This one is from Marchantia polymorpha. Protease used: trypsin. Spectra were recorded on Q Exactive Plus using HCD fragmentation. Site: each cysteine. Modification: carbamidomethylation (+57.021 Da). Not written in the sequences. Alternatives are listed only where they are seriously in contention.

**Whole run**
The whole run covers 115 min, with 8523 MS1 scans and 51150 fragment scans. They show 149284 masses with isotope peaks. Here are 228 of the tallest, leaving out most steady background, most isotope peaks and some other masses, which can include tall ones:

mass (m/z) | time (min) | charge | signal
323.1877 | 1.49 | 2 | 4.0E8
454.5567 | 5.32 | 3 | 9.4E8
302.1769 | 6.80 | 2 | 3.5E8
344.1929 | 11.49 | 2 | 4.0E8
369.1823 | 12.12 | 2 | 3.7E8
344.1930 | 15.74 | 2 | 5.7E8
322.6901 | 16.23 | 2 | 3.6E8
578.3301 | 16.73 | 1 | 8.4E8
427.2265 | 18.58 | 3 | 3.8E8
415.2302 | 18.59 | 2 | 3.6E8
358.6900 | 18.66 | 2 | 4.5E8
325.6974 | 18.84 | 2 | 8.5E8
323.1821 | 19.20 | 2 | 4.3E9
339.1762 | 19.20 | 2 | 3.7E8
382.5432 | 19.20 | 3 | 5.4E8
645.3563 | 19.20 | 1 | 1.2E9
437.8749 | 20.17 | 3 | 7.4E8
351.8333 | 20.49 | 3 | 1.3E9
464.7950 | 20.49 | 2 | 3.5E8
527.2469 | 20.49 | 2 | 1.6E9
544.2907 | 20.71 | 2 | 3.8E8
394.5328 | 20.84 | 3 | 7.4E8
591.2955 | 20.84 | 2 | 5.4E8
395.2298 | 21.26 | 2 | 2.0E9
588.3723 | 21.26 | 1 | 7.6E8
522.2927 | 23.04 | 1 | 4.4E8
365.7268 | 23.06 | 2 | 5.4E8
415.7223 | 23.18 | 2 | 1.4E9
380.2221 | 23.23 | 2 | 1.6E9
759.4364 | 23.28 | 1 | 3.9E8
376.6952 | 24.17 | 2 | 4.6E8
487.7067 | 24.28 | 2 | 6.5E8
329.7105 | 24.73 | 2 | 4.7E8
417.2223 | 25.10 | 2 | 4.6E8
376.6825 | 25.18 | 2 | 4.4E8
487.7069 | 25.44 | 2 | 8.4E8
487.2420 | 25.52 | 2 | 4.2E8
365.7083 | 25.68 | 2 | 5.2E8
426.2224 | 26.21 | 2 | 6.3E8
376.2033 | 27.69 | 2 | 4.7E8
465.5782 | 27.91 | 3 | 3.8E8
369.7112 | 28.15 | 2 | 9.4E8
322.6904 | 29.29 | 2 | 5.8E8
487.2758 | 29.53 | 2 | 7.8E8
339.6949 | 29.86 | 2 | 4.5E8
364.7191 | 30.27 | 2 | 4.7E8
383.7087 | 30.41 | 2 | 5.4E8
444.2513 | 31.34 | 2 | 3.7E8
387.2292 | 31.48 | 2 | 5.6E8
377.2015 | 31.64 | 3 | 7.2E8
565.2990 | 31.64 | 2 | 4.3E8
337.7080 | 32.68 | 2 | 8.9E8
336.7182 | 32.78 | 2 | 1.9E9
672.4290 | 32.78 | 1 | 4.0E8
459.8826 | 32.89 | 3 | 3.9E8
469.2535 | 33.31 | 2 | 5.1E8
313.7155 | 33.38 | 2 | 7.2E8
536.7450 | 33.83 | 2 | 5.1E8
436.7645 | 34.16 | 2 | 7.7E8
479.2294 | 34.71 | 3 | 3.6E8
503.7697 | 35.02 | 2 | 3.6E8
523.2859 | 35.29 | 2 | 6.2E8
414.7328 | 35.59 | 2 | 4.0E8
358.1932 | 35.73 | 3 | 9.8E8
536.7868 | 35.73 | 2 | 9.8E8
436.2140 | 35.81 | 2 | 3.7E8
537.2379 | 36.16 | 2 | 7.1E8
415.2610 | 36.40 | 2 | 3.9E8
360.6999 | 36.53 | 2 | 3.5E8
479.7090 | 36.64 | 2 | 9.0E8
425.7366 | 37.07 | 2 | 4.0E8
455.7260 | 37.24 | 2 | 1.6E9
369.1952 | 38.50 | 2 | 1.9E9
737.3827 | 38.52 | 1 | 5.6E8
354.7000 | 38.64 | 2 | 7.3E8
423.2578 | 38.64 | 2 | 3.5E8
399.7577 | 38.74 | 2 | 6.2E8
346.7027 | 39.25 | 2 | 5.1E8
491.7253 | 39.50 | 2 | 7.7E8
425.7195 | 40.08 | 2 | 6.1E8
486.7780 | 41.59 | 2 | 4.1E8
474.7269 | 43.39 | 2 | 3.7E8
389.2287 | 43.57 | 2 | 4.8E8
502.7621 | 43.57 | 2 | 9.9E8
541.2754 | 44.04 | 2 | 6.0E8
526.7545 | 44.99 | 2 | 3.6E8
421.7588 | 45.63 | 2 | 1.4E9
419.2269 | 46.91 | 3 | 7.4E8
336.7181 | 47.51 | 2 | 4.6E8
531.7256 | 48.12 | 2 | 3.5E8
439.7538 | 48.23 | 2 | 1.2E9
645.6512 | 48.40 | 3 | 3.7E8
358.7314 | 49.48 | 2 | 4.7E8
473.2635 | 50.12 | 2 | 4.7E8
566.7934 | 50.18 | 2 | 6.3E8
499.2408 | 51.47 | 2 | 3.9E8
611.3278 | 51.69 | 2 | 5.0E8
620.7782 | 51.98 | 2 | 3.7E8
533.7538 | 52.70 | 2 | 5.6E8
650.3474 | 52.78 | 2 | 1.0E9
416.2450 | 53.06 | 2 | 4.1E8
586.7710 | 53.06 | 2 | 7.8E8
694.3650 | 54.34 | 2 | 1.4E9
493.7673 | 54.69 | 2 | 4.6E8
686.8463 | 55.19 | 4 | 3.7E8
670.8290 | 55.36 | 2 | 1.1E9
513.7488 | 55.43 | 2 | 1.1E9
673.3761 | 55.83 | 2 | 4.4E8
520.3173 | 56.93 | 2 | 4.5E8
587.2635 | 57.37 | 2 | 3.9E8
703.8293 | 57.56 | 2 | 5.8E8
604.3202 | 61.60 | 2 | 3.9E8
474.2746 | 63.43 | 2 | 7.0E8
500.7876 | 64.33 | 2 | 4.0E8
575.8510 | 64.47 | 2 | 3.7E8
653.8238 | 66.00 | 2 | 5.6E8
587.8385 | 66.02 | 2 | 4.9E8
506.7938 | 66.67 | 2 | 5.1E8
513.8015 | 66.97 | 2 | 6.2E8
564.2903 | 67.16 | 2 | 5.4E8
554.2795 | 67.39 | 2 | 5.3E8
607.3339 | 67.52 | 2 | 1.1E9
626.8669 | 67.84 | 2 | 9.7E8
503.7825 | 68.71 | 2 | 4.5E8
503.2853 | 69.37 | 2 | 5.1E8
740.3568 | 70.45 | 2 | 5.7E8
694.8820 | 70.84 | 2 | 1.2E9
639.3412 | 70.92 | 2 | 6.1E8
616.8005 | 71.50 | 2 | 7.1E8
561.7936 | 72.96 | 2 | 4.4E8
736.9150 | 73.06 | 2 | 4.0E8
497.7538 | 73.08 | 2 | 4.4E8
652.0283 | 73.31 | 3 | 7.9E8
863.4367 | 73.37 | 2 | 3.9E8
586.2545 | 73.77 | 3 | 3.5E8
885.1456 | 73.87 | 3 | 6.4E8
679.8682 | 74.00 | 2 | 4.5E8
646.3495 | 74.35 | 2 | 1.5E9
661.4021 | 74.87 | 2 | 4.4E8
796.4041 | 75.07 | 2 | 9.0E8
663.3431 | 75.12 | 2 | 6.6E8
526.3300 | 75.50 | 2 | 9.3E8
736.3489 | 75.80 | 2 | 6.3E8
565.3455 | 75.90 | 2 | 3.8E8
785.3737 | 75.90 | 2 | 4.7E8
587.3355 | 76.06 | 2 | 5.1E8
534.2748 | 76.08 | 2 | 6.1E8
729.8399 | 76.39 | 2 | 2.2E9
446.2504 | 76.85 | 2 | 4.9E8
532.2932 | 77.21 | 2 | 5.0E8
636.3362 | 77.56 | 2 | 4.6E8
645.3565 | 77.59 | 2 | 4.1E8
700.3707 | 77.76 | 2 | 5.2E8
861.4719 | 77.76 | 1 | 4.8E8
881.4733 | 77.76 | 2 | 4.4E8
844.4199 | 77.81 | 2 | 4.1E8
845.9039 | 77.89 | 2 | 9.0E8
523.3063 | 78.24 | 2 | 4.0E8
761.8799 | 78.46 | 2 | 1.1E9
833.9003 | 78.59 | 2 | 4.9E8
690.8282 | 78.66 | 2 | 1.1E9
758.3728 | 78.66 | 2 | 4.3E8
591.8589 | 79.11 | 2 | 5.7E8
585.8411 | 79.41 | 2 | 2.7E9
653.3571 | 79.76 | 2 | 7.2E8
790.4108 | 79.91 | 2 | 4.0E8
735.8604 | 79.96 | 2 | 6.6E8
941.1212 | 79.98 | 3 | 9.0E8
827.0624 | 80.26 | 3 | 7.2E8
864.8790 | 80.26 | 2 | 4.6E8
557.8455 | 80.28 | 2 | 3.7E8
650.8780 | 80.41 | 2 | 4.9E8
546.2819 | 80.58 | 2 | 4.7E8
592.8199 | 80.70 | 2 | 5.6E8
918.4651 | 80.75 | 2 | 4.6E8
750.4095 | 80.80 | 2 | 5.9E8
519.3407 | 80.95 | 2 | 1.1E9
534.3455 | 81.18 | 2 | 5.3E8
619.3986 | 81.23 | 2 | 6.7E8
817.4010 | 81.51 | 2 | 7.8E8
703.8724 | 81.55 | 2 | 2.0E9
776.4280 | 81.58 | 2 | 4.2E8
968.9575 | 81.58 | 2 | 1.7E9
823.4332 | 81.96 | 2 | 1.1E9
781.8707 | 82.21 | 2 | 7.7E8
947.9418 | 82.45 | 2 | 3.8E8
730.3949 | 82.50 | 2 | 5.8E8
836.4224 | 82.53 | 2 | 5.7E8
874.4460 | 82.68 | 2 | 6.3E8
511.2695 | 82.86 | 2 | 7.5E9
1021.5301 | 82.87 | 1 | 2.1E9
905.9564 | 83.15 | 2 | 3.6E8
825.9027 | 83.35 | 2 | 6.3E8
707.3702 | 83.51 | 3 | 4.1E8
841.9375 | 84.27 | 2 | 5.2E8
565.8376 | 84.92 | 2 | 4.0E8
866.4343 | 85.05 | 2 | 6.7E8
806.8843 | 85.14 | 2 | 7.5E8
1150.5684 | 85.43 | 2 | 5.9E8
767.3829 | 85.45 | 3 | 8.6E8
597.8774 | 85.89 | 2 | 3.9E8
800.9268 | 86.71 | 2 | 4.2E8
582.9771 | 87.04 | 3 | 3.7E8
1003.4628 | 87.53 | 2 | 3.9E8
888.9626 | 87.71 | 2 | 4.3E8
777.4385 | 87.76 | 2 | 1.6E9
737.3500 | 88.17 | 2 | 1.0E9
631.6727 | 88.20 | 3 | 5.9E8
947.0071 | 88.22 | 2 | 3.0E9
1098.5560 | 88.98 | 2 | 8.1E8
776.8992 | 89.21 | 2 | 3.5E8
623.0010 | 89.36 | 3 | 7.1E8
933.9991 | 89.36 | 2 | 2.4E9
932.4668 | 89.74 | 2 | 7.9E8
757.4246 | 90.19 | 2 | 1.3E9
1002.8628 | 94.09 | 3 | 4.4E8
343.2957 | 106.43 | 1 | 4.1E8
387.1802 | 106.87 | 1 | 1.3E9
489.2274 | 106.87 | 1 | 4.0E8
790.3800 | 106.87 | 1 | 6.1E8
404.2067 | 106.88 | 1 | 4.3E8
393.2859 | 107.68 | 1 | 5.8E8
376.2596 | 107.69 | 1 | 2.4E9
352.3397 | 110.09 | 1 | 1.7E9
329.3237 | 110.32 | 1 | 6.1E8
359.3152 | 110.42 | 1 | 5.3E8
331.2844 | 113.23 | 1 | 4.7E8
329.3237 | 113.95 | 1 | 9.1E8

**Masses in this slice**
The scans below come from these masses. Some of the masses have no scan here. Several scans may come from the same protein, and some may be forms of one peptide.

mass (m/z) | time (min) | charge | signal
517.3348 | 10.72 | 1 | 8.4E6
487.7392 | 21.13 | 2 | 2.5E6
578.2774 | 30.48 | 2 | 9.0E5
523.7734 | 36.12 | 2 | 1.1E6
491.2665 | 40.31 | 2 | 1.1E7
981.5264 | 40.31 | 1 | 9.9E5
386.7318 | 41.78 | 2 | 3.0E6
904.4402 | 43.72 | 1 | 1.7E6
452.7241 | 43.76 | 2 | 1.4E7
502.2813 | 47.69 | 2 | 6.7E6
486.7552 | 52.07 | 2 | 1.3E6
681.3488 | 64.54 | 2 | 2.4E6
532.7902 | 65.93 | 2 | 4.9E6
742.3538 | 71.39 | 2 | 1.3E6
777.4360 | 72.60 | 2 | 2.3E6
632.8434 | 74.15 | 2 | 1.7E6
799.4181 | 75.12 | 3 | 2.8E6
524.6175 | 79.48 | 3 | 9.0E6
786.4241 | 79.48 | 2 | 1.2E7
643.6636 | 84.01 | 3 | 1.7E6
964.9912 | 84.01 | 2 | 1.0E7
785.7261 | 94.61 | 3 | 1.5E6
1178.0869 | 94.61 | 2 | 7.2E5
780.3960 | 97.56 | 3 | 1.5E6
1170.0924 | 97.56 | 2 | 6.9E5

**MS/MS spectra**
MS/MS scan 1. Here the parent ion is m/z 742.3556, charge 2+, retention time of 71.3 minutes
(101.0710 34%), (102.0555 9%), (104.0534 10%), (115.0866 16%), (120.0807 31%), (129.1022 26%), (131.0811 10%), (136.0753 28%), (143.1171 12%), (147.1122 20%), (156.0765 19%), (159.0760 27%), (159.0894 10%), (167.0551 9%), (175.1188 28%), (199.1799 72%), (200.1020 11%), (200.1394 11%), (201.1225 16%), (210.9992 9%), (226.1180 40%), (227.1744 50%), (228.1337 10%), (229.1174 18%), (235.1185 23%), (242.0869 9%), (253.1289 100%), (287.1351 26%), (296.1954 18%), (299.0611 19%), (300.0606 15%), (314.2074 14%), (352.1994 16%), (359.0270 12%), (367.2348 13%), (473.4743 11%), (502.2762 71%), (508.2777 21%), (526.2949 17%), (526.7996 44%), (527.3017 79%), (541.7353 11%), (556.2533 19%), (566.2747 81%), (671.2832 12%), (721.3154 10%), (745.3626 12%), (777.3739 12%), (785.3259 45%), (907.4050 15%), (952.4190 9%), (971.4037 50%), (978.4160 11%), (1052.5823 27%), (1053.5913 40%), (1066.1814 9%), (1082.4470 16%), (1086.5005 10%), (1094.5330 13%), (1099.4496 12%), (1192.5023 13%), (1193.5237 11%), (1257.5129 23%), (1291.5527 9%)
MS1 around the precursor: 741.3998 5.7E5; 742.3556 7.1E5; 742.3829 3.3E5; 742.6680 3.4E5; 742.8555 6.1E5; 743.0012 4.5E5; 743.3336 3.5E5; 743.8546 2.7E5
Hits:
  LLSAQWNDGM[+15.9949]VPH	0.99
Protein: Mannosylglycerate hydrolase MGH1-like glycoside hydrolase domain-containing protein (AXG93_203s1060, A0A176VKA5)
Assignments: 156.08: y1 +H, 253.13: y2 +P, 352.20: y3 +V, 556.25: y5 +GM[+15.9949], 671.28: y6 +D, 785.33: y7 +N, 971.40: y8 +W, 1099.45: y9 +Q, 1257.51: y11 +SA, 227.17: b2 +LL, 314.21: b3 +S, 235.12: y2-H2O, 907.41: y8-CH4SO, 1082.45: y9-NH3, 1193.52: y11-CH4SO, 296.20: b3-H2O, 367.23: b4-H2O, 199.18: a2, 287.14: int SAQ, 101.07: Q immonium, 104.05: M immonium, 159.09: W immonium

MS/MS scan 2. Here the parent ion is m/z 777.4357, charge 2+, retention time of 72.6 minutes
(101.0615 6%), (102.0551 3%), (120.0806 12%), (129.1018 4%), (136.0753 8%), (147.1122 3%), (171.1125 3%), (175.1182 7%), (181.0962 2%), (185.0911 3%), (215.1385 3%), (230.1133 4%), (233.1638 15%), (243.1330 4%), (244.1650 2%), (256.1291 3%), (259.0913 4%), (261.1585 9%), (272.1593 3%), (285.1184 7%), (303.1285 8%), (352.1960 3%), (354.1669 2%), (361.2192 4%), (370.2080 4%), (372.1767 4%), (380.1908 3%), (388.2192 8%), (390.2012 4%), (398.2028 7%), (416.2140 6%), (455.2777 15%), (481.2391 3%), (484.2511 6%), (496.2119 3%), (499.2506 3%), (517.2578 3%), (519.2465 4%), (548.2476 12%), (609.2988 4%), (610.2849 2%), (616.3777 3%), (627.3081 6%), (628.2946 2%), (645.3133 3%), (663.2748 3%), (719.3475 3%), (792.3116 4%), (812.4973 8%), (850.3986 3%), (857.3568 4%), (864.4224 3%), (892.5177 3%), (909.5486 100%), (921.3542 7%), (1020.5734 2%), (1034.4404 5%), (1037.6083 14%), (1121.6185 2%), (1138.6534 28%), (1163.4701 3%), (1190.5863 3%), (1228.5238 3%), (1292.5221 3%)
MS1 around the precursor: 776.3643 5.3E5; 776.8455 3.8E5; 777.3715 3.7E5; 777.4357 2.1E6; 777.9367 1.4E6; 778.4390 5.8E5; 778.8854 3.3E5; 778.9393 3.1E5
Hits:
  GSTGITQPPVAAISVR	0.99
Protein: Mannosylglycerate hydrolase MGH1-like glycoside hydrolase domain-containing protein (AXG93_203s1060, A0A176VKA5)
Assignments: 175.12: y1 +R, 361.22: y3 +SV, 616.38: y6 +AAI, 812.50: y8 +PV, 909.55: y9 +P, 455.28: y9++, 1037.61: y10 +Q, 1138.65: y11 +T, 303.13: b4, 416.21: b5 +I, 517.26: b6 +T, 645.31: b7 +Q, 892.52: y9-NH3, 1020.57: y10-NH3, 1121.62: y11-NH3, 285.12: b4-H2O, 398.20: b5-H2O, 499.25: b6-H2O, 627.31: b7-H2O, 628.29: b7-NH3, 388.22: a5, 171.11: int GI, 215.14: int IT, 230.11: int TQ, 272.16: int TGI

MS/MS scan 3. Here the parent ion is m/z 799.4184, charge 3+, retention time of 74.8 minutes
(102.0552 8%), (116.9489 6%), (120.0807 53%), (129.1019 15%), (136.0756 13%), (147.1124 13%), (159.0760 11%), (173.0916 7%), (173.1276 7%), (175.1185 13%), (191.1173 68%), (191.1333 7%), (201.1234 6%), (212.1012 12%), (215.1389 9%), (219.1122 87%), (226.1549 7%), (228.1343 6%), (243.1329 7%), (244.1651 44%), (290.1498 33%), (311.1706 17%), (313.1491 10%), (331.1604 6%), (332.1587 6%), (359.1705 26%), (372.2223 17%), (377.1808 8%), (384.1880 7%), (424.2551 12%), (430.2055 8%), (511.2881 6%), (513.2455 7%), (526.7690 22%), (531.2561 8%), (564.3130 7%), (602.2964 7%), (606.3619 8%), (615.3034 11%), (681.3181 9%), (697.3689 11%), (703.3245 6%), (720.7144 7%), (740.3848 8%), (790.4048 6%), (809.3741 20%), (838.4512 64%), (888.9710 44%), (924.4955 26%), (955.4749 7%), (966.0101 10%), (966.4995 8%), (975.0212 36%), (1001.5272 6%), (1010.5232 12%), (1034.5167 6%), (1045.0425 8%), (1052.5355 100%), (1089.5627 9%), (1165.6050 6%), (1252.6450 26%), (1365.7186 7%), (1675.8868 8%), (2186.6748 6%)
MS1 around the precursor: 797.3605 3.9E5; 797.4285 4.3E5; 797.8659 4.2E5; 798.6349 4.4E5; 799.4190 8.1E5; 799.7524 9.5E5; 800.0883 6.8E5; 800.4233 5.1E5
Hits:
  AFASATATPVNISLPPKDGADGAPK	0.99
Protein: Mannosylglycerate hydrolase MGH1-like glycoside hydrolase domain-containing protein (AXG93_203s1060, A0A176VKA5)
Assignments: 147.11: y1 +K, 244.17: y2 +P, 372.22: y4 +GA, 615.30: y7 +GAD, 955.47: y10 +PKD, 1052.54: y11 +P, 526.77: y11++, 1165.61: y12 +L, 1252.65: y13 +S, 1365.72: y14 +I, 740.38: y15++ +N, 1675.89: y17 +PV, 838.45: y17++, 888.97: y18++ +T, 924.50: y19++ +A, 975.02: y20++ +T, 1010.52: y21++ +A, 1089.56: y23++ +AS, 219.11: b2 +AF, 290.15: b3 +A, 377.18: b4 +S, 129.10: y1-H2O, 226.15: y2-H2O, 1034.52: y11-H2O, 966.01: y20-H2O++, 966.50: y20-NH3++, 1001.53: y21-H2O++, 1045.04: y22-H2O++, 359.17: b4-H2O, 430.21: b5-H2O, 531.26: b6-H2O, 602.30: b7-H2O, 703.32: b8-H2O, 191.12: a2, 159.08: int AS, 173.09: int AT, 173.13: int IS-CO, 201.12: int IS, 228.13: int NI, 311.17: int PVN, 331.16: int ASAT, 424.26: int PVNI, 511.29: int PVNIS, 120.08: F immonium

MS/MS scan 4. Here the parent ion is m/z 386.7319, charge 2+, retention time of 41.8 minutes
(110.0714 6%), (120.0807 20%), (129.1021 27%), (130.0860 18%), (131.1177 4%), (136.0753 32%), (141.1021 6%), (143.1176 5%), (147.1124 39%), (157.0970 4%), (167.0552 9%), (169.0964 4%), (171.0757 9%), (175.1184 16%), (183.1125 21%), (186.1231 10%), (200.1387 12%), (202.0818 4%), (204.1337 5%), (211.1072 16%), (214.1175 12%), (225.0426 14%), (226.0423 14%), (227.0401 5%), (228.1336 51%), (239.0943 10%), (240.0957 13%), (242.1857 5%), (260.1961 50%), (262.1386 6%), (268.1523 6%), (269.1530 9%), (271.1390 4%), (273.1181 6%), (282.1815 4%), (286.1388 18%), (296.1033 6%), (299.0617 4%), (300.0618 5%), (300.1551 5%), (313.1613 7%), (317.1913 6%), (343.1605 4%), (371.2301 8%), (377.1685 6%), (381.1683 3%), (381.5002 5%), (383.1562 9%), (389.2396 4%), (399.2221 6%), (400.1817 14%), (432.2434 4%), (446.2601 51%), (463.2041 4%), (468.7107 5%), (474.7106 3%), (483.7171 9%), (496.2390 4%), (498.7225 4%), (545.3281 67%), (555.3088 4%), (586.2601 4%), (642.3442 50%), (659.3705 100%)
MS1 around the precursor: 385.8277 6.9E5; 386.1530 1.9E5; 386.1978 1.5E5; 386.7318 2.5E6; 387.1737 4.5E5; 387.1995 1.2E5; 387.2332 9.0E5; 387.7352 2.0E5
Hits:
  INVGELK	0.99
Protein: UDP-glucose:glycoprotein glucosyltransferase (AXG93_3678s1030, A0A176WAF0)
Assignments: 147.11: y1 +K, 260.20: y2 +L, 389.24: y3 +E, 446.26: y4 +G, 545.33: y5 +V, 659.37: y6 +N, 228.13: b2 +IN, 129.10: y1-H2O, 130.09: y1-NH3, 242.19: y2-H2O, 371.23: y3-H2O, 642.34: y6-NH3, 211.11: b2-NH3, 496.24: b5-NH3, 200.14: a2, 157.10: int VG, 186.12: int NV-CO, 214.12: int NV, 271.14: int NVG, 286.14: int VGE, 300.16: int GEL, 399.22: int VGEL, 400.18: int NVGE

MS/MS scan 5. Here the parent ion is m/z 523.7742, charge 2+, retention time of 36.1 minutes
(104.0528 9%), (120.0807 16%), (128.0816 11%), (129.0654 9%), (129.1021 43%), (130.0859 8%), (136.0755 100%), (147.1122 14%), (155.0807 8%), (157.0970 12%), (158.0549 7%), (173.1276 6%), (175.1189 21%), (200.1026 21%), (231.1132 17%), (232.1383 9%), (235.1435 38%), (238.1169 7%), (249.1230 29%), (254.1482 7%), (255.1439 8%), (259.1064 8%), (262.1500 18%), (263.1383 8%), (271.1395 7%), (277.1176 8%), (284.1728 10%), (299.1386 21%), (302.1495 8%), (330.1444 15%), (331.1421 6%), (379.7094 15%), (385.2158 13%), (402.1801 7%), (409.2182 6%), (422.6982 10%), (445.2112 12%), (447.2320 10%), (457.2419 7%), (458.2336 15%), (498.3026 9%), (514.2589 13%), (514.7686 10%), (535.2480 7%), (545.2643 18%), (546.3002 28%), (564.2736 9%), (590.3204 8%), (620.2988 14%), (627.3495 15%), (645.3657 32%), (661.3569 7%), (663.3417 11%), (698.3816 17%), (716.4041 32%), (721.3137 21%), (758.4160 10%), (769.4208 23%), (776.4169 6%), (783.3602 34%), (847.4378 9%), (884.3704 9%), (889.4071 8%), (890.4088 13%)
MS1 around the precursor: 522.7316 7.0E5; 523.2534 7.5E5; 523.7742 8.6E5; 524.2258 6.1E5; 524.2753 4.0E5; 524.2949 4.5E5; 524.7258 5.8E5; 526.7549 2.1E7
Hits:
  AGAMAVVTNGR	0.99
Protein: UDP-glucose:glycoprotein glucosyltransferase (AXG93_3678s1030, A0A176WAF0)
Assignments: 175.12: y1 +R, 232.14: y2 +G, 447.23: y4 +TN, 546.30: y5 +V, 645.37: y6 +V, 716.40: y7 +A, 847.44: y8 +M, 129.07: b2 +AG, 200.10: b3 +A, 331.14: b4 +M, 402.18: b5 +A, 627.35: y6-H2O, 514.77: precursor-H2O++, 104.05: M immonium

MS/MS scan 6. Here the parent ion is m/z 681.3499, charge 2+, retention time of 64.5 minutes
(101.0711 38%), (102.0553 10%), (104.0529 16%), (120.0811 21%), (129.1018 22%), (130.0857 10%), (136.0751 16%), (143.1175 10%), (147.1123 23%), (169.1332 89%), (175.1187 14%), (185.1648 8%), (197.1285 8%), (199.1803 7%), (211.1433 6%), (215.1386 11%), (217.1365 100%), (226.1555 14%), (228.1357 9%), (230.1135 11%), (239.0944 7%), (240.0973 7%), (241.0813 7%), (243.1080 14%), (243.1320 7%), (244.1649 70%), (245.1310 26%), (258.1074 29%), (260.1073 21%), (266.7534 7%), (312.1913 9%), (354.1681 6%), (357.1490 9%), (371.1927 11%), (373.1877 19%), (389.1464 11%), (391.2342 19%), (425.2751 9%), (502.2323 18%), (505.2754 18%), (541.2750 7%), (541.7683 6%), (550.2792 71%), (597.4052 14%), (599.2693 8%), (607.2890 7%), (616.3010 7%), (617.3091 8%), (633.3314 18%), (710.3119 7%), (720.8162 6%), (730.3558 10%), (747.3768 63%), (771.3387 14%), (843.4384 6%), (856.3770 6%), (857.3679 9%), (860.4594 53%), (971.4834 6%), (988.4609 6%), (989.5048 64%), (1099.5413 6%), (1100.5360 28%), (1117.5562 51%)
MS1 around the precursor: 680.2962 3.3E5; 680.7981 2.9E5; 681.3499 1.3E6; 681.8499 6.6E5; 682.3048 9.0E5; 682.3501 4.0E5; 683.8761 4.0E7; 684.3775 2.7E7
Hits:
  LMQEINQNFPK	0.99
Protein: UDP-glucose:glycoprotein glucosyltransferase (AXG93_3678s1030, A0A176WAF0)
Assignments: 147.11: y1 +K, 244.16: y2 +P, 391.23: y3 +F, 505.28: y4 +N, 633.33: y5 +Q, 747.38: y6 +N, 860.46: y7 +I, 989.50: y8 +E, 1117.56: y9 +Q, 245.13: b2 +LM, 373.19: b3 +Q, 502.23: b4 +E, 129.10: y1-H2O, 130.09: y1-NH3, 226.16: y2-H2O, 616.30: y5-NH3, 730.36: y6-NH3, 843.44: y7-NH3, 971.48: y8-H2O, 1099.54: y9-H2O, 550.28: y9-H2O++, 217.14: a2, 215.14: int EI-CO, 228.14: int IN, 230.11: int QE-CO, 240.10: int QE-H2O, 243.11: int NQ, 243.13: int EI, 258.11: int QE, 260.11: int MQ, 357.15: int NQN, 371.19: int QEI, 389.15: int MQE, 101.07: Q immonium, 102.06: E immonium, 104.05: M immonium, 120.08: F immonium

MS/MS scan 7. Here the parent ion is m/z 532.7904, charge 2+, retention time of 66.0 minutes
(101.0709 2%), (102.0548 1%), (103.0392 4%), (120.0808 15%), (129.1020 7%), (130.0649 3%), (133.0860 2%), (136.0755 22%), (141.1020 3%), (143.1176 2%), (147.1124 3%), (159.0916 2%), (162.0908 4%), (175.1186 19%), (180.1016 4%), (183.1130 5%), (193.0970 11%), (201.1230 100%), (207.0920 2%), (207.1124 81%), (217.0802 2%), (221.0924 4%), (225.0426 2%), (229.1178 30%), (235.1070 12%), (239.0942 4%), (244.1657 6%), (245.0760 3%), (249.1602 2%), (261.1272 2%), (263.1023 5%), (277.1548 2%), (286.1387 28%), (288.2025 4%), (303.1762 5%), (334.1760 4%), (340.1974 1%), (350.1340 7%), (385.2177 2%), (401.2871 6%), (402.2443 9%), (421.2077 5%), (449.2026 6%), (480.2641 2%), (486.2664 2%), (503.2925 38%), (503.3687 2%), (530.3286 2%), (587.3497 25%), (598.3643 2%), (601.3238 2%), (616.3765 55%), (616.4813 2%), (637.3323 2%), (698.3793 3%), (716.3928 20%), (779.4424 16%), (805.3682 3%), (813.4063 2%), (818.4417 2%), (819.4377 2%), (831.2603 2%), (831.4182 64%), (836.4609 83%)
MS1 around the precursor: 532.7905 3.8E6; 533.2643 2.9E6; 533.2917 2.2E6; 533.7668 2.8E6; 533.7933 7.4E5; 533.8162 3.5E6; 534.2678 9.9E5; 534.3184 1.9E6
Hits:
  DLGYLTVQR	0.99
Protein: UDP-glucose:glycoprotein glucosyltransferase (AXG93_3678s1030, A0A176WAF0)
Assignments: 175.12: y1 +R, 303.18: y2 +Q, 402.24: y3 +V, 503.29: y4 +T, 616.38: y5 +L, 779.44: y6 +Y, 836.46: y7 +G, 229.12: b2 +DL, 286.14: b3 +G, 449.20: b4 +Y, 385.22: y3-NH3, 486.27: y4-NH3, 598.36: y5-H2O, 819.44: y7-NH3, 201.12: a2, 421.21: a4, 193.10: int GY-CO, 221.09: int GY, 249.16: int YL-CO, 277.15: int YL, 334.18: int LGY, 101.07: Q immonium, 136.08: Y immonium
Probably mixed in: SFDEGELLR, charge 2, m/z 533.26; its peaks: 235.11: b2, 288.20: y2, 350.13: b3, 401.29: y3, 530.33: y4, 587.35: y5, 716.39: y6, 831.42: y7

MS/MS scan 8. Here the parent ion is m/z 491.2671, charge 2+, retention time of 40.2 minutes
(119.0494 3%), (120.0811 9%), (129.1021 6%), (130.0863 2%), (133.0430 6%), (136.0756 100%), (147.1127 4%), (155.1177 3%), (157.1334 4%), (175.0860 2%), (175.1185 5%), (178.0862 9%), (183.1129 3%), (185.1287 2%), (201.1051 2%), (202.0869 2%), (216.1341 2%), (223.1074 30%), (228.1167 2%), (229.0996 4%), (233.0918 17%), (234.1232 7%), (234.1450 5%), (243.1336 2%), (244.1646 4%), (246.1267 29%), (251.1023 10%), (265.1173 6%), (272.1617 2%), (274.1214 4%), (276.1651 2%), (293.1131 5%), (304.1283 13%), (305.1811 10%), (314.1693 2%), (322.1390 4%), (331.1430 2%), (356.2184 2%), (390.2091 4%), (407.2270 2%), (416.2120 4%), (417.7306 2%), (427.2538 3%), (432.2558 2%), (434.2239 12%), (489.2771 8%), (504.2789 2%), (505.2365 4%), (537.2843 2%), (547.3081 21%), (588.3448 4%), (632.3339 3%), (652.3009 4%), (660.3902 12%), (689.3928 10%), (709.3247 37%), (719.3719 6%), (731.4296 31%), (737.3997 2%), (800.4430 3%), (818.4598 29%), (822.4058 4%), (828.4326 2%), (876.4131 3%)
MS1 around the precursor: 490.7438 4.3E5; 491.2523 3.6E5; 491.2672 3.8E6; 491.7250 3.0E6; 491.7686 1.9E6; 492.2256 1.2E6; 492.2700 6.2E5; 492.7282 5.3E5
Hits:
  YSAIIEASK	0.99
Protein: Mannosylglycerate hydrolase MGH1-like glycoside hydrolase domain-containing protein (AXG93_203s1060, A0A176VKA5)
Assignments: 147.11: y1 +K, 234.15: y2 +S, 305.18: y3 +A, 434.22: y4 +E, 547.31: y5 +I, 660.39: y6 +I, 731.43: y7 +A, 818.46: y8 +S, 251.10: b2 +YS, 322.14: b3 +A, 129.10: y1-H2O, 130.09: y1-NH3, 216.13: y2-H2O, 416.21: y4-H2O, 800.44: y8-H2O, 233.09: b2-H2O, 304.13: b3-H2O, 223.11: a2, 157.13: int AI-CO, 185.13: int AI, 243.13: int IE, 272.16: int SAI, 314.17: int IEA, 356.22: int IIE, 427.25: int AIIE, 136.08: Y immonium
Probably mixed in: CLGFDNTR, charge 2, m/z 491.72; its peaks: 175.12: y1, 274.12: b2, 276.17: y2, 331.14: b3, 390.21: y3, 505.24: y4, 652.30: y5, 709.32: y6, 822.41: y7

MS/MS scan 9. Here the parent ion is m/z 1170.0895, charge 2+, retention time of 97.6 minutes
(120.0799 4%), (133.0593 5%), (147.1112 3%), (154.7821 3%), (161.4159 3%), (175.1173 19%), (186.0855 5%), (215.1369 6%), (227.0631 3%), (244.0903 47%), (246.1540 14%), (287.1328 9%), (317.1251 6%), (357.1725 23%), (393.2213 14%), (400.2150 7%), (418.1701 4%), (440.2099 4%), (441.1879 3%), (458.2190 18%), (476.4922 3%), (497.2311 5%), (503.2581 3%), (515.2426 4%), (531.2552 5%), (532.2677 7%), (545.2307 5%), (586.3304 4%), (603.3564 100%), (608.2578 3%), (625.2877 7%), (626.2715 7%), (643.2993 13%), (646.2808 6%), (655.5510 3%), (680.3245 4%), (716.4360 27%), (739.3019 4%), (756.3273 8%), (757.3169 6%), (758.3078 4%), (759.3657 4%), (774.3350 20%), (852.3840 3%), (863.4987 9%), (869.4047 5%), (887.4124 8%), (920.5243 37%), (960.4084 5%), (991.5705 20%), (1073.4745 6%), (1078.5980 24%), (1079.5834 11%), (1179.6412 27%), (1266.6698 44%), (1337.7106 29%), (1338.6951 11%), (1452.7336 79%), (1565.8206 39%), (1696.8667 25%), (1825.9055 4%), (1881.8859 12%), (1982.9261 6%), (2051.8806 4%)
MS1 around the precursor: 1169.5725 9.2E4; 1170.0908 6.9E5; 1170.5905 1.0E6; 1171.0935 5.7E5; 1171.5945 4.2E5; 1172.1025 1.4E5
Hits:
  DQLTGQMIDASTSAGFLPLFAR	0.99
Protein: Mannosylglycerate hydrolase MGH1-like glycoside hydrolase domain-containing protein (AXG93_203s1060, A0A176VKA5)
Assignments: 175.12: y1 +R, 246.15: y2 +A, 393.22: y3 +F, 603.36: y5 +PL, 716.44: y6 +L, 863.50: y7 +F, 920.52: y8 +G, 991.57: y9 +A, 1078.60: y10 +S, 1179.64: y11 +T, 1266.67: y12 +S, 1337.71: y13 +A, 1452.73: y14 +D, 1565.82: y15 +I, 1696.87: y16 +M, 244.09: b2 +DQ, 357.17: b3 +L, 458.22: b4 +T, 515.24: b5 +G, 643.30: b6 +Q, 774.34: b7 +M, 887.41: b8 +I, 1073.47: b10 +DA, 586.33: y5-NH3, 227.06: b2-NH3, 440.21: b4-H2O, 441.19: b4-NH3, 497.23: b5-H2O, 625.29: b6-H2O, 626.27: b6-NH3, 756.33: b7-H2O, 757.32: b7-NH3, 869.40: b8-H2O, 186.09: int GQ, 215.14: int LT, 287.13: int TGQ, 317.13: int GQM, 400.22: int QLTG, 418.17: int TGQM, 120.08: F immonium

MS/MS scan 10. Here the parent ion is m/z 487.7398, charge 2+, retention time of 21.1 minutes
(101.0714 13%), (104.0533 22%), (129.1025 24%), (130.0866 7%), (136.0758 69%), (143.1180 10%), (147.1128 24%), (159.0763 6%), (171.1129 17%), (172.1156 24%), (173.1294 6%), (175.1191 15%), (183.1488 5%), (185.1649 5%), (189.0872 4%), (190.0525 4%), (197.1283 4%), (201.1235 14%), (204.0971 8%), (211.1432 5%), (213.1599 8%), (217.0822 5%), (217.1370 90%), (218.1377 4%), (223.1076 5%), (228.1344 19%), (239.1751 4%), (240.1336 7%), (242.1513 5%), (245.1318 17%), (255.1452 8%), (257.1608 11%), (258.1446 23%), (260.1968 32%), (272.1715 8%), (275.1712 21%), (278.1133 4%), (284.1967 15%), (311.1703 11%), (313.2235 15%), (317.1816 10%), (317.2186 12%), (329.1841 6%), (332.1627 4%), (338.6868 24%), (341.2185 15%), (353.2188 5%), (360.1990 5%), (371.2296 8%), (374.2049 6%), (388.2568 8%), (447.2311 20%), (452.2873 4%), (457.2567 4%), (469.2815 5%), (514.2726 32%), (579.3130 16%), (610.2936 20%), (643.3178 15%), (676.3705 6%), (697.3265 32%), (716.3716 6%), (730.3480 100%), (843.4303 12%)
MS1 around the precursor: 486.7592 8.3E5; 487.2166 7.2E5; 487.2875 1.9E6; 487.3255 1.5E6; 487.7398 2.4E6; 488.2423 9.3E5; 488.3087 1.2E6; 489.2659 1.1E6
Hits:
  MLSEGGQPR	0.99
Protein: UDP-glucose:glycoprotein glucosyltransferase (AXG93_3678s1030, A0A176WAF0)
Assignments: 175.12: y1 +R, 272.17: y2 +P, 457.26: y4 +GQ, 514.27: y5 +G, 643.32: y6 +E, 730.35: y7 +S, 843.43: y8 +L, 245.13: b2 +ML, 332.16: b3 +S, 255.15: y2-NH3, 217.14: a2, 101.07: Q immonium, 104.05: M immonium, 218.14: a2 M+1
Probably mixed in: GGYSYSGQR, charge 2, m/z 487.72; its peaks: 278.11: b3, 360.20: y3, 447.23: y4, 610.29: y5, 697.33: y6

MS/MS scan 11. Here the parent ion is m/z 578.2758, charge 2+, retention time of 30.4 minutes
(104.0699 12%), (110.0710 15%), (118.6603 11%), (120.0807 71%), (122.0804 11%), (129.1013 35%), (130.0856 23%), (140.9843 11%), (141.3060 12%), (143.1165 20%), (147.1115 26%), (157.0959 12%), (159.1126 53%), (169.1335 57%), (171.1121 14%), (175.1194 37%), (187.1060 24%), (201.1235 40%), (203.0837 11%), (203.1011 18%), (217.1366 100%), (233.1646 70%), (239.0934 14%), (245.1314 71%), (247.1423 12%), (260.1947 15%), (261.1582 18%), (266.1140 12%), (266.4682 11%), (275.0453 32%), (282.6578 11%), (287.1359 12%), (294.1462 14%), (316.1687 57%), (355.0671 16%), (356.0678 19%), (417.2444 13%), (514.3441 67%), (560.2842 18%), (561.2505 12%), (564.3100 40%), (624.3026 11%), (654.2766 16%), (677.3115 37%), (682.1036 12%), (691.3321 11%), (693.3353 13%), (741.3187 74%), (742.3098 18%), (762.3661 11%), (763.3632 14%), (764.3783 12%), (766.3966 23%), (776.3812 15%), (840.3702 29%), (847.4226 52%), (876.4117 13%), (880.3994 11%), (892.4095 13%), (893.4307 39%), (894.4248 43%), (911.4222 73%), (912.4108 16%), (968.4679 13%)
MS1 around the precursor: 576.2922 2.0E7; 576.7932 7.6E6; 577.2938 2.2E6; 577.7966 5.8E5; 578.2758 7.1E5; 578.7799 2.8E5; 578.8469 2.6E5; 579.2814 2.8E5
Hits:
  IMAVSSSM[+15.9949]ASR	0.50
Protein: UDP-glucose:glycoprotein glucosyltransferase (AXG93_3678s1030, A0A176WAF0), if the peptide is right
Assignments: 175.12: y1 +R, 741.32: y7, 911.42: y9 +AV, 245.13: b2 +IM, 316.17: b3 +A, 847.42: y9-CH4SO, 217.14: a2

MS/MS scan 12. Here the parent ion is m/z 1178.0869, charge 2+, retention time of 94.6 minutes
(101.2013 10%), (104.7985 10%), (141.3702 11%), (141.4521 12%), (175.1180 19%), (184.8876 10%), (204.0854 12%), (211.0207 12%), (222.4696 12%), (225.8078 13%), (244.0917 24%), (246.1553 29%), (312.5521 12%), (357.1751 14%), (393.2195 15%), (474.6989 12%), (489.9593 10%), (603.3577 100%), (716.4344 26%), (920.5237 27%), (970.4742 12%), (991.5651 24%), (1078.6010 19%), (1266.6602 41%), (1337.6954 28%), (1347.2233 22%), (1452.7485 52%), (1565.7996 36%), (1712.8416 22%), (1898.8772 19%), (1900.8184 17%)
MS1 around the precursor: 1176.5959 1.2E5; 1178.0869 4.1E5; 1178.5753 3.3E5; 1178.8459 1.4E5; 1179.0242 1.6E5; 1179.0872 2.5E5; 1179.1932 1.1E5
Compared with scan 9, the neutral mass is about 15.99 Da heavier. The peaks in common include that scan's y6, y8, y9, y10, y12, y13, y14 and y15. Moved by the same mass: that scan's y16 to 1712.84.
Hits:
  DQLTGQM[+15.9949]IDASTSAGFLPLFAR	0.99
Protein: Mannosylglycerate hydrolase MGH1-like glycoside hydrolase domain-containing protein (AXG93_203s1060, A0A176VKA5)
Assignments: 175.12: y1 +R, 246.16: y2 +A, 393.22: y3 +F, 603.36: y5 +PL, 716.43: y6 +L, 920.52: y8 +GF, 991.57: y9 +A, 1078.60: y10 +S, 1266.66: y12 +ST, 1337.70: y13 +A, 1452.75: y14 +D, 1565.80: y15 +I, 1712.84: y16 +M[+15.9949], 244.09: b2 +DQ, 357.18: b3 +L

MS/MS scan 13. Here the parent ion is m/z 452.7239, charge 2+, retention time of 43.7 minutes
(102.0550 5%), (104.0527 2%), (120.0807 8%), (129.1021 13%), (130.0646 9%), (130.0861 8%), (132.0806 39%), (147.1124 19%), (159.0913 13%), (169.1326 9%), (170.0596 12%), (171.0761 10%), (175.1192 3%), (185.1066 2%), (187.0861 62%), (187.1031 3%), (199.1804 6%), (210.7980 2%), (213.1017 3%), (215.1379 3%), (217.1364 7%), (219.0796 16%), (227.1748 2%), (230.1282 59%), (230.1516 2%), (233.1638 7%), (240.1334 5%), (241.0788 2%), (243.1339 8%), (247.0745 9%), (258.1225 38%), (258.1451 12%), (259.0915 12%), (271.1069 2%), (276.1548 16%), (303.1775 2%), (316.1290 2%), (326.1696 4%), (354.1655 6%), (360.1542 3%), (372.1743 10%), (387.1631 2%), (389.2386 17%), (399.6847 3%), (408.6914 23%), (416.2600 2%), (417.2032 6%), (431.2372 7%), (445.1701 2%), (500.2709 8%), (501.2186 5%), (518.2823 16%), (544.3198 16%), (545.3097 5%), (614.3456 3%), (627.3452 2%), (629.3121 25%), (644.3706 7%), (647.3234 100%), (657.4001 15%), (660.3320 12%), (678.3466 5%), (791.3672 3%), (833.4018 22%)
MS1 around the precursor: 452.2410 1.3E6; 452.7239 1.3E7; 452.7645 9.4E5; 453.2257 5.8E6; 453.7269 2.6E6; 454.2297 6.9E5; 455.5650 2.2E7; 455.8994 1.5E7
Hits:
  AWEELEK	0.99
Protein: Mannosylglycerate hydrolase MGH1-like glycoside hydrolase domain-containing protein (AXG93_203s1060, A0A176VKA5)
Assignments: 147.11: y1 +K, 276.15: y2 +E, 389.24: y3 +L, 518.28: y4 +E, 647.32: y5 +E, 833.40: y6 +W, 417.20: y6++, 258.12: b2 +AW, 387.16: b3 +E, 129.10: y1-H2O, 130.09: y1-NH3, 258.15: y2-H2O, 500.27: y4-H2O, 629.31: y5-H2O, 408.69: y6-NH3++, 230.13: a2, 215.14: int EL-CO, 243.13: int EL, 259.09: int EE, 316.13: int WE, 354.17: int EEL-H2O, 372.17: int EEL, 445.17: int WEE, 501.22: int EELE, 102.06: E immonium, 159.09: W immonium

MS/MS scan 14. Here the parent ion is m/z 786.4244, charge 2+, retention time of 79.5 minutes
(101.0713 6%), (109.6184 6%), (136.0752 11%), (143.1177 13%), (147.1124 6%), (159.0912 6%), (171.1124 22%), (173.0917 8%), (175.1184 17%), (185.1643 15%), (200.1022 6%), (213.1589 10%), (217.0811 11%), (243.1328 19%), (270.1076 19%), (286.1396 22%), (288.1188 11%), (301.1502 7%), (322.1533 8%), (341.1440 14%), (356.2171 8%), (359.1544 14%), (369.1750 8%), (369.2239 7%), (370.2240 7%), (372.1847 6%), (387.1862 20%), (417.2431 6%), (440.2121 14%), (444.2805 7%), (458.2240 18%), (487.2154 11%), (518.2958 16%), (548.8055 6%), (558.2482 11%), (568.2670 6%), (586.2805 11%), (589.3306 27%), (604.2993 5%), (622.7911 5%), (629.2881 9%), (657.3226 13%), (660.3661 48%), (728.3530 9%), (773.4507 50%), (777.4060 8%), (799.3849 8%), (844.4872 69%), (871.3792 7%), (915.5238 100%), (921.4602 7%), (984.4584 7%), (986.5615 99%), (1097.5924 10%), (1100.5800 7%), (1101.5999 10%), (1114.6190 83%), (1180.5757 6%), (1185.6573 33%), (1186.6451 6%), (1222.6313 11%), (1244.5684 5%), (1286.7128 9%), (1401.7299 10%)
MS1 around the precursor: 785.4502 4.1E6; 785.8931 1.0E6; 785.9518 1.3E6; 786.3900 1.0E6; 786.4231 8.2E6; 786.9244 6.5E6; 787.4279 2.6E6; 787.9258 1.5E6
Hits:
  VADTAQAAALAATLER	0.99
Protein: Mannosylglycerate hydrolase MGH1-like glycoside hydrolase domain-containing protein (AXG93_203s1060, A0A176VKA5)
Assignments: 175.12: y1 +R, 417.24: y3 +LE, 518.30: y4 +T, 589.33: y5 +A, 660.37: y6 +A, 773.45: y7 +L, 844.49: y8 +A, 915.52: y9 +A, 986.56: y10 +A, 1114.62: y11 +Q, 1185.66: y12 +A, 1286.71: y13 +T, 1401.73: y14 +D, 171.11: b2 +VA, 286.14: b3 +D, 387.19: b4 +T, 458.22: b5 +A, 586.28: b6 +Q, 657.32: b7 +A, 728.35: b8 +A, 799.38: b9 +A, 1097.59: y11-NH3, 548.81: y11-H2O++, 369.18: b4-H2O, 440.21: b5-H2O, 568.27: b6-H2O, 143.12: a2, 173.09: int TA, 200.10: int AQ, 217.08: int DT, 243.13: int LE, 270.11: int ADT-H2O, 288.12: int ADT, 301.15: int TAQ, 359.15: int ADTA, 372.18: int TAQA, 101.07: Q immonium

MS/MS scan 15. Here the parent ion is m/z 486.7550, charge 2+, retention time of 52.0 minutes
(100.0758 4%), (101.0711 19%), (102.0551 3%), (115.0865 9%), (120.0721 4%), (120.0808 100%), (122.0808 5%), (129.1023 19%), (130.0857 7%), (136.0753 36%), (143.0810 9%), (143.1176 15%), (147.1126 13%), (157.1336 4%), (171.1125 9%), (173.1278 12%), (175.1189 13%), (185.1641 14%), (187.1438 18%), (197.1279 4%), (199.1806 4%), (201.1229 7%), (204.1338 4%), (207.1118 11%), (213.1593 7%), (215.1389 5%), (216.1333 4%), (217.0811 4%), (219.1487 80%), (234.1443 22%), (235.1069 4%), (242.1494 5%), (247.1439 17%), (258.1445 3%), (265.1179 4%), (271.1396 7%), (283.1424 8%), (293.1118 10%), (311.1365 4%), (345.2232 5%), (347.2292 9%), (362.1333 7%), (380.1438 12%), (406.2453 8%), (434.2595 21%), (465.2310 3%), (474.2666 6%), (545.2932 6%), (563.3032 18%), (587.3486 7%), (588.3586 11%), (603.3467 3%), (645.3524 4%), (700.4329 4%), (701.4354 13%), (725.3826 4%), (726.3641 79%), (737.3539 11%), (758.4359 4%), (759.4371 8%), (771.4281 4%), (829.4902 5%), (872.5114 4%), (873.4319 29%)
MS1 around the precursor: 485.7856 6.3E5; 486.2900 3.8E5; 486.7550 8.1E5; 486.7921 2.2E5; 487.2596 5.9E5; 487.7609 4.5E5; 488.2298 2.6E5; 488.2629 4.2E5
Hits:
  VFYESLSK	0.99
Protein: UDP-glucose:glycoprotein glucosyltransferase (AXG93_3678s1030, A0A176WAF0)
Assignments: 147.11: y1 +K, 234.14: y2 +S, 347.23: y3 +L, 434.26: y4 +S, 563.30: y5 +E, 726.36: y6 +Y, 873.43: y7 +F, 247.14: b2 +VF, 129.10: y1-H2O, 130.09: y1-NH3, 216.13: y2-H2O, 545.29: y5-H2O, 219.15: a2, 173.13: int SL-CO, 201.12: int SL, 217.08: int ES, 265.12: int YE-CO, 283.14: int FY-CO, 293.11: int YE, 311.14: int FY, 362.13: int YES-H2O, 380.14: int YES, 102.06: E immonium, 120.08: F immonium, 136.08: Y immonium
Probably mixed in: AAQIIEGIR, charge 2, m/z 485.79; its peaks: 143.08: b2, 175.12: y1, 271.14: b3, 345.22: y3, 474.27: y4, 587.35: y5, 700.43: y6

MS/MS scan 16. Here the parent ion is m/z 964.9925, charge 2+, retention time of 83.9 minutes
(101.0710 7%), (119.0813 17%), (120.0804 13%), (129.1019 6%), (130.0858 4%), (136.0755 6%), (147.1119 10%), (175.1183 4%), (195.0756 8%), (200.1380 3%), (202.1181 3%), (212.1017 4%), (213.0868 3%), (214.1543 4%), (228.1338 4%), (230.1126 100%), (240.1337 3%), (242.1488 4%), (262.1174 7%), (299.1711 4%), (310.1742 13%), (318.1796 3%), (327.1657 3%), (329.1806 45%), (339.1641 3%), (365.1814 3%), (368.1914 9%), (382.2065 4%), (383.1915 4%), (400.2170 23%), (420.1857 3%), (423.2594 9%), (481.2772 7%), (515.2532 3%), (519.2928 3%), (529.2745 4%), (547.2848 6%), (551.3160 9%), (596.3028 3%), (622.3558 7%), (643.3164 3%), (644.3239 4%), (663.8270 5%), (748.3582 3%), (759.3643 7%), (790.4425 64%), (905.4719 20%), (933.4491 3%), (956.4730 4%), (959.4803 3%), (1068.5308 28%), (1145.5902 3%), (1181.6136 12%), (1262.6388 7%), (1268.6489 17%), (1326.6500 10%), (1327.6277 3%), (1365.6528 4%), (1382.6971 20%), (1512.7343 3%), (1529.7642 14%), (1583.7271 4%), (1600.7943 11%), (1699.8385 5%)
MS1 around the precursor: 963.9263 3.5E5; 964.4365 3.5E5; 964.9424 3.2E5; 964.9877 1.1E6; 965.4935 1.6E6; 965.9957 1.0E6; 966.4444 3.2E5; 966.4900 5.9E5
Hits:
  TQVAFNSLYDPAAQIYK	0.99
Protein: Mannosylglycerate hydrolase MGH1-like glycoside hydrolase domain-containing protein (AXG93_203s1060, A0A176VKA5)
Assignments: 147.11: y1 +K, 310.17: y2 +Y, 423.26: y3 +I, 551.32: y4 +Q, 622.36: y5 +A, 790.44: y7 +PA, 905.47: y8 +D, 1068.53: y9 +Y, 1181.61: y10 +L, 1268.65: y11 +S, 1382.70: y12 +N, 1529.76: y13 +F, 1600.79: y14 +A, 230.11: b2 +TQ, 329.18: b3 +V, 400.22: b4 +A, 547.28: b5 +F, 748.36: b7 +NS, 129.10: y1-H2O, 130.09: y1-NH3, 1365.65: y12-NH3, 1512.73: y13-NH3, 212.10: b2-H2O, 213.09: b2-NH3, 382.21: b4-H2O, 383.19: b4-NH3, 529.27: b5-H2O, 643.32: b6-H2O, 202.12: a2, 519.29: a5, 956.47: precursor-NH3++, 200.14: int QV-CO, 214.15: int QI-CO, 228.13: int QV, 240.13: int PAA, 242.15: int QI, 262.12: int FN, 299.17: int QVA, 318.18: int VAF, 368.19: int PAAQ, 420.19: int AFNS, 481.28: int PAAQI, 101.07: Q immonium, 120.08: F immonium, 136.08: Y immonium

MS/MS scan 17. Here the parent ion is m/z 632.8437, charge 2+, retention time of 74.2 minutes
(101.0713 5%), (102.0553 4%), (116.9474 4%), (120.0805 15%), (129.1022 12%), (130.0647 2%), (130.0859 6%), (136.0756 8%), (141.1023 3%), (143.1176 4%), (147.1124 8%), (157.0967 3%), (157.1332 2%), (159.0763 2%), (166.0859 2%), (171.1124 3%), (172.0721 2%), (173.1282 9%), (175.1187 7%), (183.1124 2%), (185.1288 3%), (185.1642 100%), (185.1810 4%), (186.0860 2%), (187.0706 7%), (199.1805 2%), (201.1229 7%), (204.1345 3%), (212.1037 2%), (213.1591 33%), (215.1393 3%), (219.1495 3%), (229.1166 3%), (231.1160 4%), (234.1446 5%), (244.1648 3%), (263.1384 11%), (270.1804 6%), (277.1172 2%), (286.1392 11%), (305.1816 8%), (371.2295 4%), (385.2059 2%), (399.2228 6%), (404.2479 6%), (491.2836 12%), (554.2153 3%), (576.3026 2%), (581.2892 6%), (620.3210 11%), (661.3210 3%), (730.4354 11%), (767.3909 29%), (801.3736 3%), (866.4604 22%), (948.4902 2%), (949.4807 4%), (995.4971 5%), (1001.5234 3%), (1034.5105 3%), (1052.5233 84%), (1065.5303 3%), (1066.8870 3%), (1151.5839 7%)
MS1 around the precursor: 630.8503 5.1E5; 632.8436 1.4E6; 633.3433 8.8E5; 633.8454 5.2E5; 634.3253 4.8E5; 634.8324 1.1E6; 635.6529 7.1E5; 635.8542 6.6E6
Hits:
  LVGEVFESVASK	0.99
Protein: 2-methoxy-6-polyprenyl-1,4-benzoquinol methylase, mitochondrial (COQ5, A0AAF6BMA2)
Assignments: 147.11: y1 +K, 234.14: y2 +S, 305.18: y3 +A, 404.25: y4 +V, 491.28: y5 +S, 620.32: y6 +E, 767.39: y7 +F, 866.46: y8 +V, 995.50: y9 +E, 1052.52: y10 +G, 1151.58: y11 +V, 576.30: y11++, 213.16: b2 +LV, 270.18: b3 +G, 399.22: b4 +E, 129.10: y1-H2O, 130.09: y1-NH3, 1034.51: y10-H2O, 185.16: a2, 371.23: a4, 143.12: int VA-CO, 157.10: int VG, 159.08: int AS, 171.11: int VA, 187.07: int GE, 201.12: int EV-CO, 229.12: int EV, 277.12: int FE, 286.14: int VGE, 385.21: int VGEV, 102.06: E immonium, 120.08: F immonium

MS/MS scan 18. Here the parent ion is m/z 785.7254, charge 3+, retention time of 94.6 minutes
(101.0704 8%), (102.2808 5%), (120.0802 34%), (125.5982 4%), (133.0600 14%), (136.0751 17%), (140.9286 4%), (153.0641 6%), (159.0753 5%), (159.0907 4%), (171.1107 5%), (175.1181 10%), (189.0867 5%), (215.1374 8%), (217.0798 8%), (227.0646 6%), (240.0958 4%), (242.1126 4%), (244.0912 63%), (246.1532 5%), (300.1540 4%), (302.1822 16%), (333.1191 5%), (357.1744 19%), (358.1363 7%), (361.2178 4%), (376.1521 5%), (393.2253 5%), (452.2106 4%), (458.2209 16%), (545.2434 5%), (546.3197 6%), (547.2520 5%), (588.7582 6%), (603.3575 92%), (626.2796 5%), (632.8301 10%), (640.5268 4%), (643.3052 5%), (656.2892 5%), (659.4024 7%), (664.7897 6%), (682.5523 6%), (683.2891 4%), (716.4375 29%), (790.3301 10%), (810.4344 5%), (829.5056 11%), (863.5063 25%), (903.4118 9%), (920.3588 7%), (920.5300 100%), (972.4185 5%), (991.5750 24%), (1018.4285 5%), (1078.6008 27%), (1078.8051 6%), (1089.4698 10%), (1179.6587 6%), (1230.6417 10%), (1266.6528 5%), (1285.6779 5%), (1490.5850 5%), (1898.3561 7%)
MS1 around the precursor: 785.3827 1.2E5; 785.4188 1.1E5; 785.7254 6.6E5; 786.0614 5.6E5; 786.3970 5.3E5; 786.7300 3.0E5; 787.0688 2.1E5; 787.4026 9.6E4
Same neutral mass as scan 12, at another charge and at about the same time. Recurring here: scan 12's y2, y3, y5, y6, y8, y9, y10 and y12.
Hits:
  DQLTGQM[+15.9949]IDASTSAGFLPLFAR	0.99
Protein: Mannosylglycerate hydrolase MGH1-like glycoside hydrolase domain-containing protein (AXG93_203s1060, A0A176VKA5)
Assignments: 175.12: y1 +R, 246.15: y2 +A, 393.23: y3 +F, 603.36: y5 +PL, 302.18: y5++, 716.44: y6 +L, 863.51: y7 +F, 920.53: y8 +G, 991.58: y9 +A, 1078.60: y10 +S, 1179.66: y11 +T, 1266.65: y12 +S, 244.09: b2 +DQ, 357.17: b3 +L, 458.22: b4 +T, 643.31: b6 +GQ, 790.33: b7 +M[+15.9949], 903.41: b8 +I, 1018.43: b9 +D, 1089.47: b10 +A, 227.06: b2-NH3, 626.28: b6-NH3, 159.08: int TG, 189.09: int ST, 215.14: int LT, 300.15: int IDA, 333.12: int GQM[+15.9949], 376.15: int M[+15.9949]ID, 101.07: Q immonium, 120.08: F immonium

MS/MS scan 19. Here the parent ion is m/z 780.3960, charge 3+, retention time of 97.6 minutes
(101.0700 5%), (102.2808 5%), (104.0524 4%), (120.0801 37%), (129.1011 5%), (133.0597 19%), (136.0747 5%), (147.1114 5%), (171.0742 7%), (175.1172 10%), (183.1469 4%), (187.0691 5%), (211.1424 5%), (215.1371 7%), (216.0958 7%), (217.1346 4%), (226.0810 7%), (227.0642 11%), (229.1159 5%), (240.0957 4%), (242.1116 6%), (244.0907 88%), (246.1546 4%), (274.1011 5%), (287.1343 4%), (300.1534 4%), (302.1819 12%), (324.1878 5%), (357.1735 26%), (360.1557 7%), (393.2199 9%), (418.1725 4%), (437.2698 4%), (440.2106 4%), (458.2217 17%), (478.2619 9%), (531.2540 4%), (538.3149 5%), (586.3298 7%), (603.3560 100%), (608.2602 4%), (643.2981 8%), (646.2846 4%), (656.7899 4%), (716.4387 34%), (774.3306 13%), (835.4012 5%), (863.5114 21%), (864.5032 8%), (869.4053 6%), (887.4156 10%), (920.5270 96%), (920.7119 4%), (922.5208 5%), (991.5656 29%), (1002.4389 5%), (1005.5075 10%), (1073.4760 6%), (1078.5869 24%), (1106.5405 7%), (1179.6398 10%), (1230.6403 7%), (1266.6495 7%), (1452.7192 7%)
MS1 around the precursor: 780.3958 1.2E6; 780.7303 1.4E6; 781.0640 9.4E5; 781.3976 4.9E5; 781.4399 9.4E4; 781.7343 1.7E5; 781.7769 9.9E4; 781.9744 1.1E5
Same neutral mass as scan 9, at another charge and at about the same time. Shared peaks include scan 9's y5, y6, y7, y8, y9, y10, y11 and y14.
Hits:
  DQLTGQMIDASTSAGFLPLFAR	0.99
Protein: Mannosylglycerate hydrolase MGH1-like glycoside hydrolase domain-containing protein (AXG93_203s1060, A0A176VKA5)
Assignments: 175.12: y1 +R, 246.15: y2 +A, 393.22: y3 +F, 603.36: y5 +PL, 302.18: y5++, 716.44: y6 +L, 863.51: y7 +F, 920.53: y8 +G, 991.57: y9 +A, 1078.59: y10 +S, 1179.64: y11 +T, 1452.72: y14 +DAS, 244.09: b2 +DQ, 357.17: b3 +L, 458.22: b4 +T, 643.30: b6 +GQ, 774.33: b7 +M, 887.42: b8 +I, 1002.44: b9 +D, 1073.48: b10 +A, 586.33: y5-NH3, 226.08: b2-H2O, 227.06: b2-NH3, 440.21: b4-H2O, 869.41: b8-H2O, 216.10: a2, 183.15: int LP-CO, 187.07: int DA, 211.14: int LP, 215.14: int LT, 229.12: int ID, 274.10: int DAS, 287.13: int TGQ, 300.15: int IDA, 360.16: int MID, 418.17: int TGQM, 101.07: Q immonium, 104.05: M immonium, 120.08: F immonium

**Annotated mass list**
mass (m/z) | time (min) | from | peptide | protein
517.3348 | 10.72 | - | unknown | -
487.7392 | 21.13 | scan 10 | MLSEGGQPR | UDP-glucose:glycoprotein glucosyltransferase (A0A176WAF0)
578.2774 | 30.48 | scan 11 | IMAVSSSM[+15.9949]ASR (only a guess) | UDP-glucose:glycoprotein glucosyltransferase (A0A176WAF0), if the peptide is right
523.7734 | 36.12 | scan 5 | AGAMAVVTNGR | UDP-glucose:glycoprotein glucosyltransferase (A0A176WAF0)
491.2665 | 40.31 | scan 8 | YSAIIEASK | Mannosylglycerate hydrolase MGH1-like glycoside hydrolase domain-containing protein (A0A176VKA5)
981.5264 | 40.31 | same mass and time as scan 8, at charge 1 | YSAIIEASK | Mannosylglycerate hydrolase MGH1-like glycoside hydrolase domain-containing protein (A0A176VKA5)
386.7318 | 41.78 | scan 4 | INVGELK | UDP-glucose:glycoprotein glucosyltransferase (A0A176WAF0)
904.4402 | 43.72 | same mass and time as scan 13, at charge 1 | AWEELEK | Mannosylglycerate hydrolase MGH1-like glycoside hydrolase domain-containing protein (A0A176VKA5)
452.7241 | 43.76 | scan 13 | AWEELEK | Mannosylglycerate hydrolase MGH1-like glycoside hydrolase domain-containing protein (A0A176VKA5)
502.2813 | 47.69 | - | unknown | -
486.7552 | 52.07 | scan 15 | VFYESLSK | UDP-glucose:glycoprotein glucosyltransferase (A0A176WAF0)
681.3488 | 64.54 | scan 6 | LMQEINQNFPK | UDP-glucose:glycoprotein glucosyltransferase (A0A176WAF0)
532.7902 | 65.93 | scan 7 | DLGYLTVQR | UDP-glucose:glycoprotein glucosyltransferase (A0A176WAF0)
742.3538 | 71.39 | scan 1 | LLSAQWNDGM[+15.9949]VPH | Mannosylglycerate hydrolase MGH1-like glycoside hydrolase domain-containing protein (A0A176VKA5)
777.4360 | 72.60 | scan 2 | GSTGITQPPVAAISVR | Mannosylglycerate hydrolase MGH1-like glycoside hydrolase domain-containing protein (A0A176VKA5)
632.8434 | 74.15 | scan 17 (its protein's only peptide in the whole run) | LVGEVFESVASK | COQ5 (rests on one peptide)
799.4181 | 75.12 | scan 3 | AFASATATPVNISLPPKDGADGAPK | Mannosylglycerate hydrolase MGH1-like glycoside hydrolase domain-containing protein (A0A176VKA5)
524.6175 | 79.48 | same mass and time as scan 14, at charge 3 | VADTAQAAALAATLER | Mannosylglycerate hydrolase MGH1-like glycoside hydrolase domain-containing protein (A0A176VKA5)
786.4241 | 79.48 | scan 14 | VADTAQAAALAATLER | Mannosylglycerate hydrolase MGH1-like glycoside hydrolase domain-containing protein (A0A176VKA5)
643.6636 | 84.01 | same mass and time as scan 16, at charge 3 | TQVAFNSLYDPAAQIYK | Mannosylglycerate hydrolase MGH1-like glycoside hydrolase domain-containing protein (A0A176VKA5)
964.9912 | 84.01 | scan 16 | TQVAFNSLYDPAAQIYK | Mannosylglycerate hydrolase MGH1-like glycoside hydrolase domain-containing protein (A0A176VKA5)
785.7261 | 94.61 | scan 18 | DQLTGQM[+15.9949]IDASTSAGFLPLFAR | Mannosylglycerate hydrolase MGH1-like glycoside hydrolase domain-containing protein (A0A176VKA5)
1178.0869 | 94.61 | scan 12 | DQLTGQM[+15.9949]IDASTSAGFLPLFAR | Mannosylglycerate hydrolase MGH1-like glycoside hydrolase domain-containing protein (A0A176VKA5)
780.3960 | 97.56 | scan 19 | DQLTGQMIDASTSAGFLPLFAR | Mannosylglycerate hydrolase MGH1-like glycoside hydrolase domain-containing protein (A0A176VKA5)
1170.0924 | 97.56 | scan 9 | DQLTGQMIDASTSAGFLPLFAR | Mannosylglycerate hydrolase MGH1-like glycoside hydrolase domain-containing protein (A0A176VKA5)

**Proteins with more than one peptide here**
- Scans 1, 2, 3, 8, 9, 12, 13, 14, 16, 18 and 19: 8 peptides of Mannosylglycerate hydrolase MGH1-like glycoside hydrolase domain-containing protein (AXG93_203s1060, A0A176VKA5). These scans cover residues 236-260, 290-298, 340-359, 384-399, 558-574 and 577-614 of its 711 residues.
- Scans 4, 5, 6, 7, 10 and 15: 6 peptides of UDP-glucose:glycoprotein glucosyltransferase (AXG93_3678s1030, A0A176WAF0). These scans cover residues 346-361, 371-381, 726-734, 938-948 and 1520-1527 of its 1653 residues. Scan 11 may belong here too.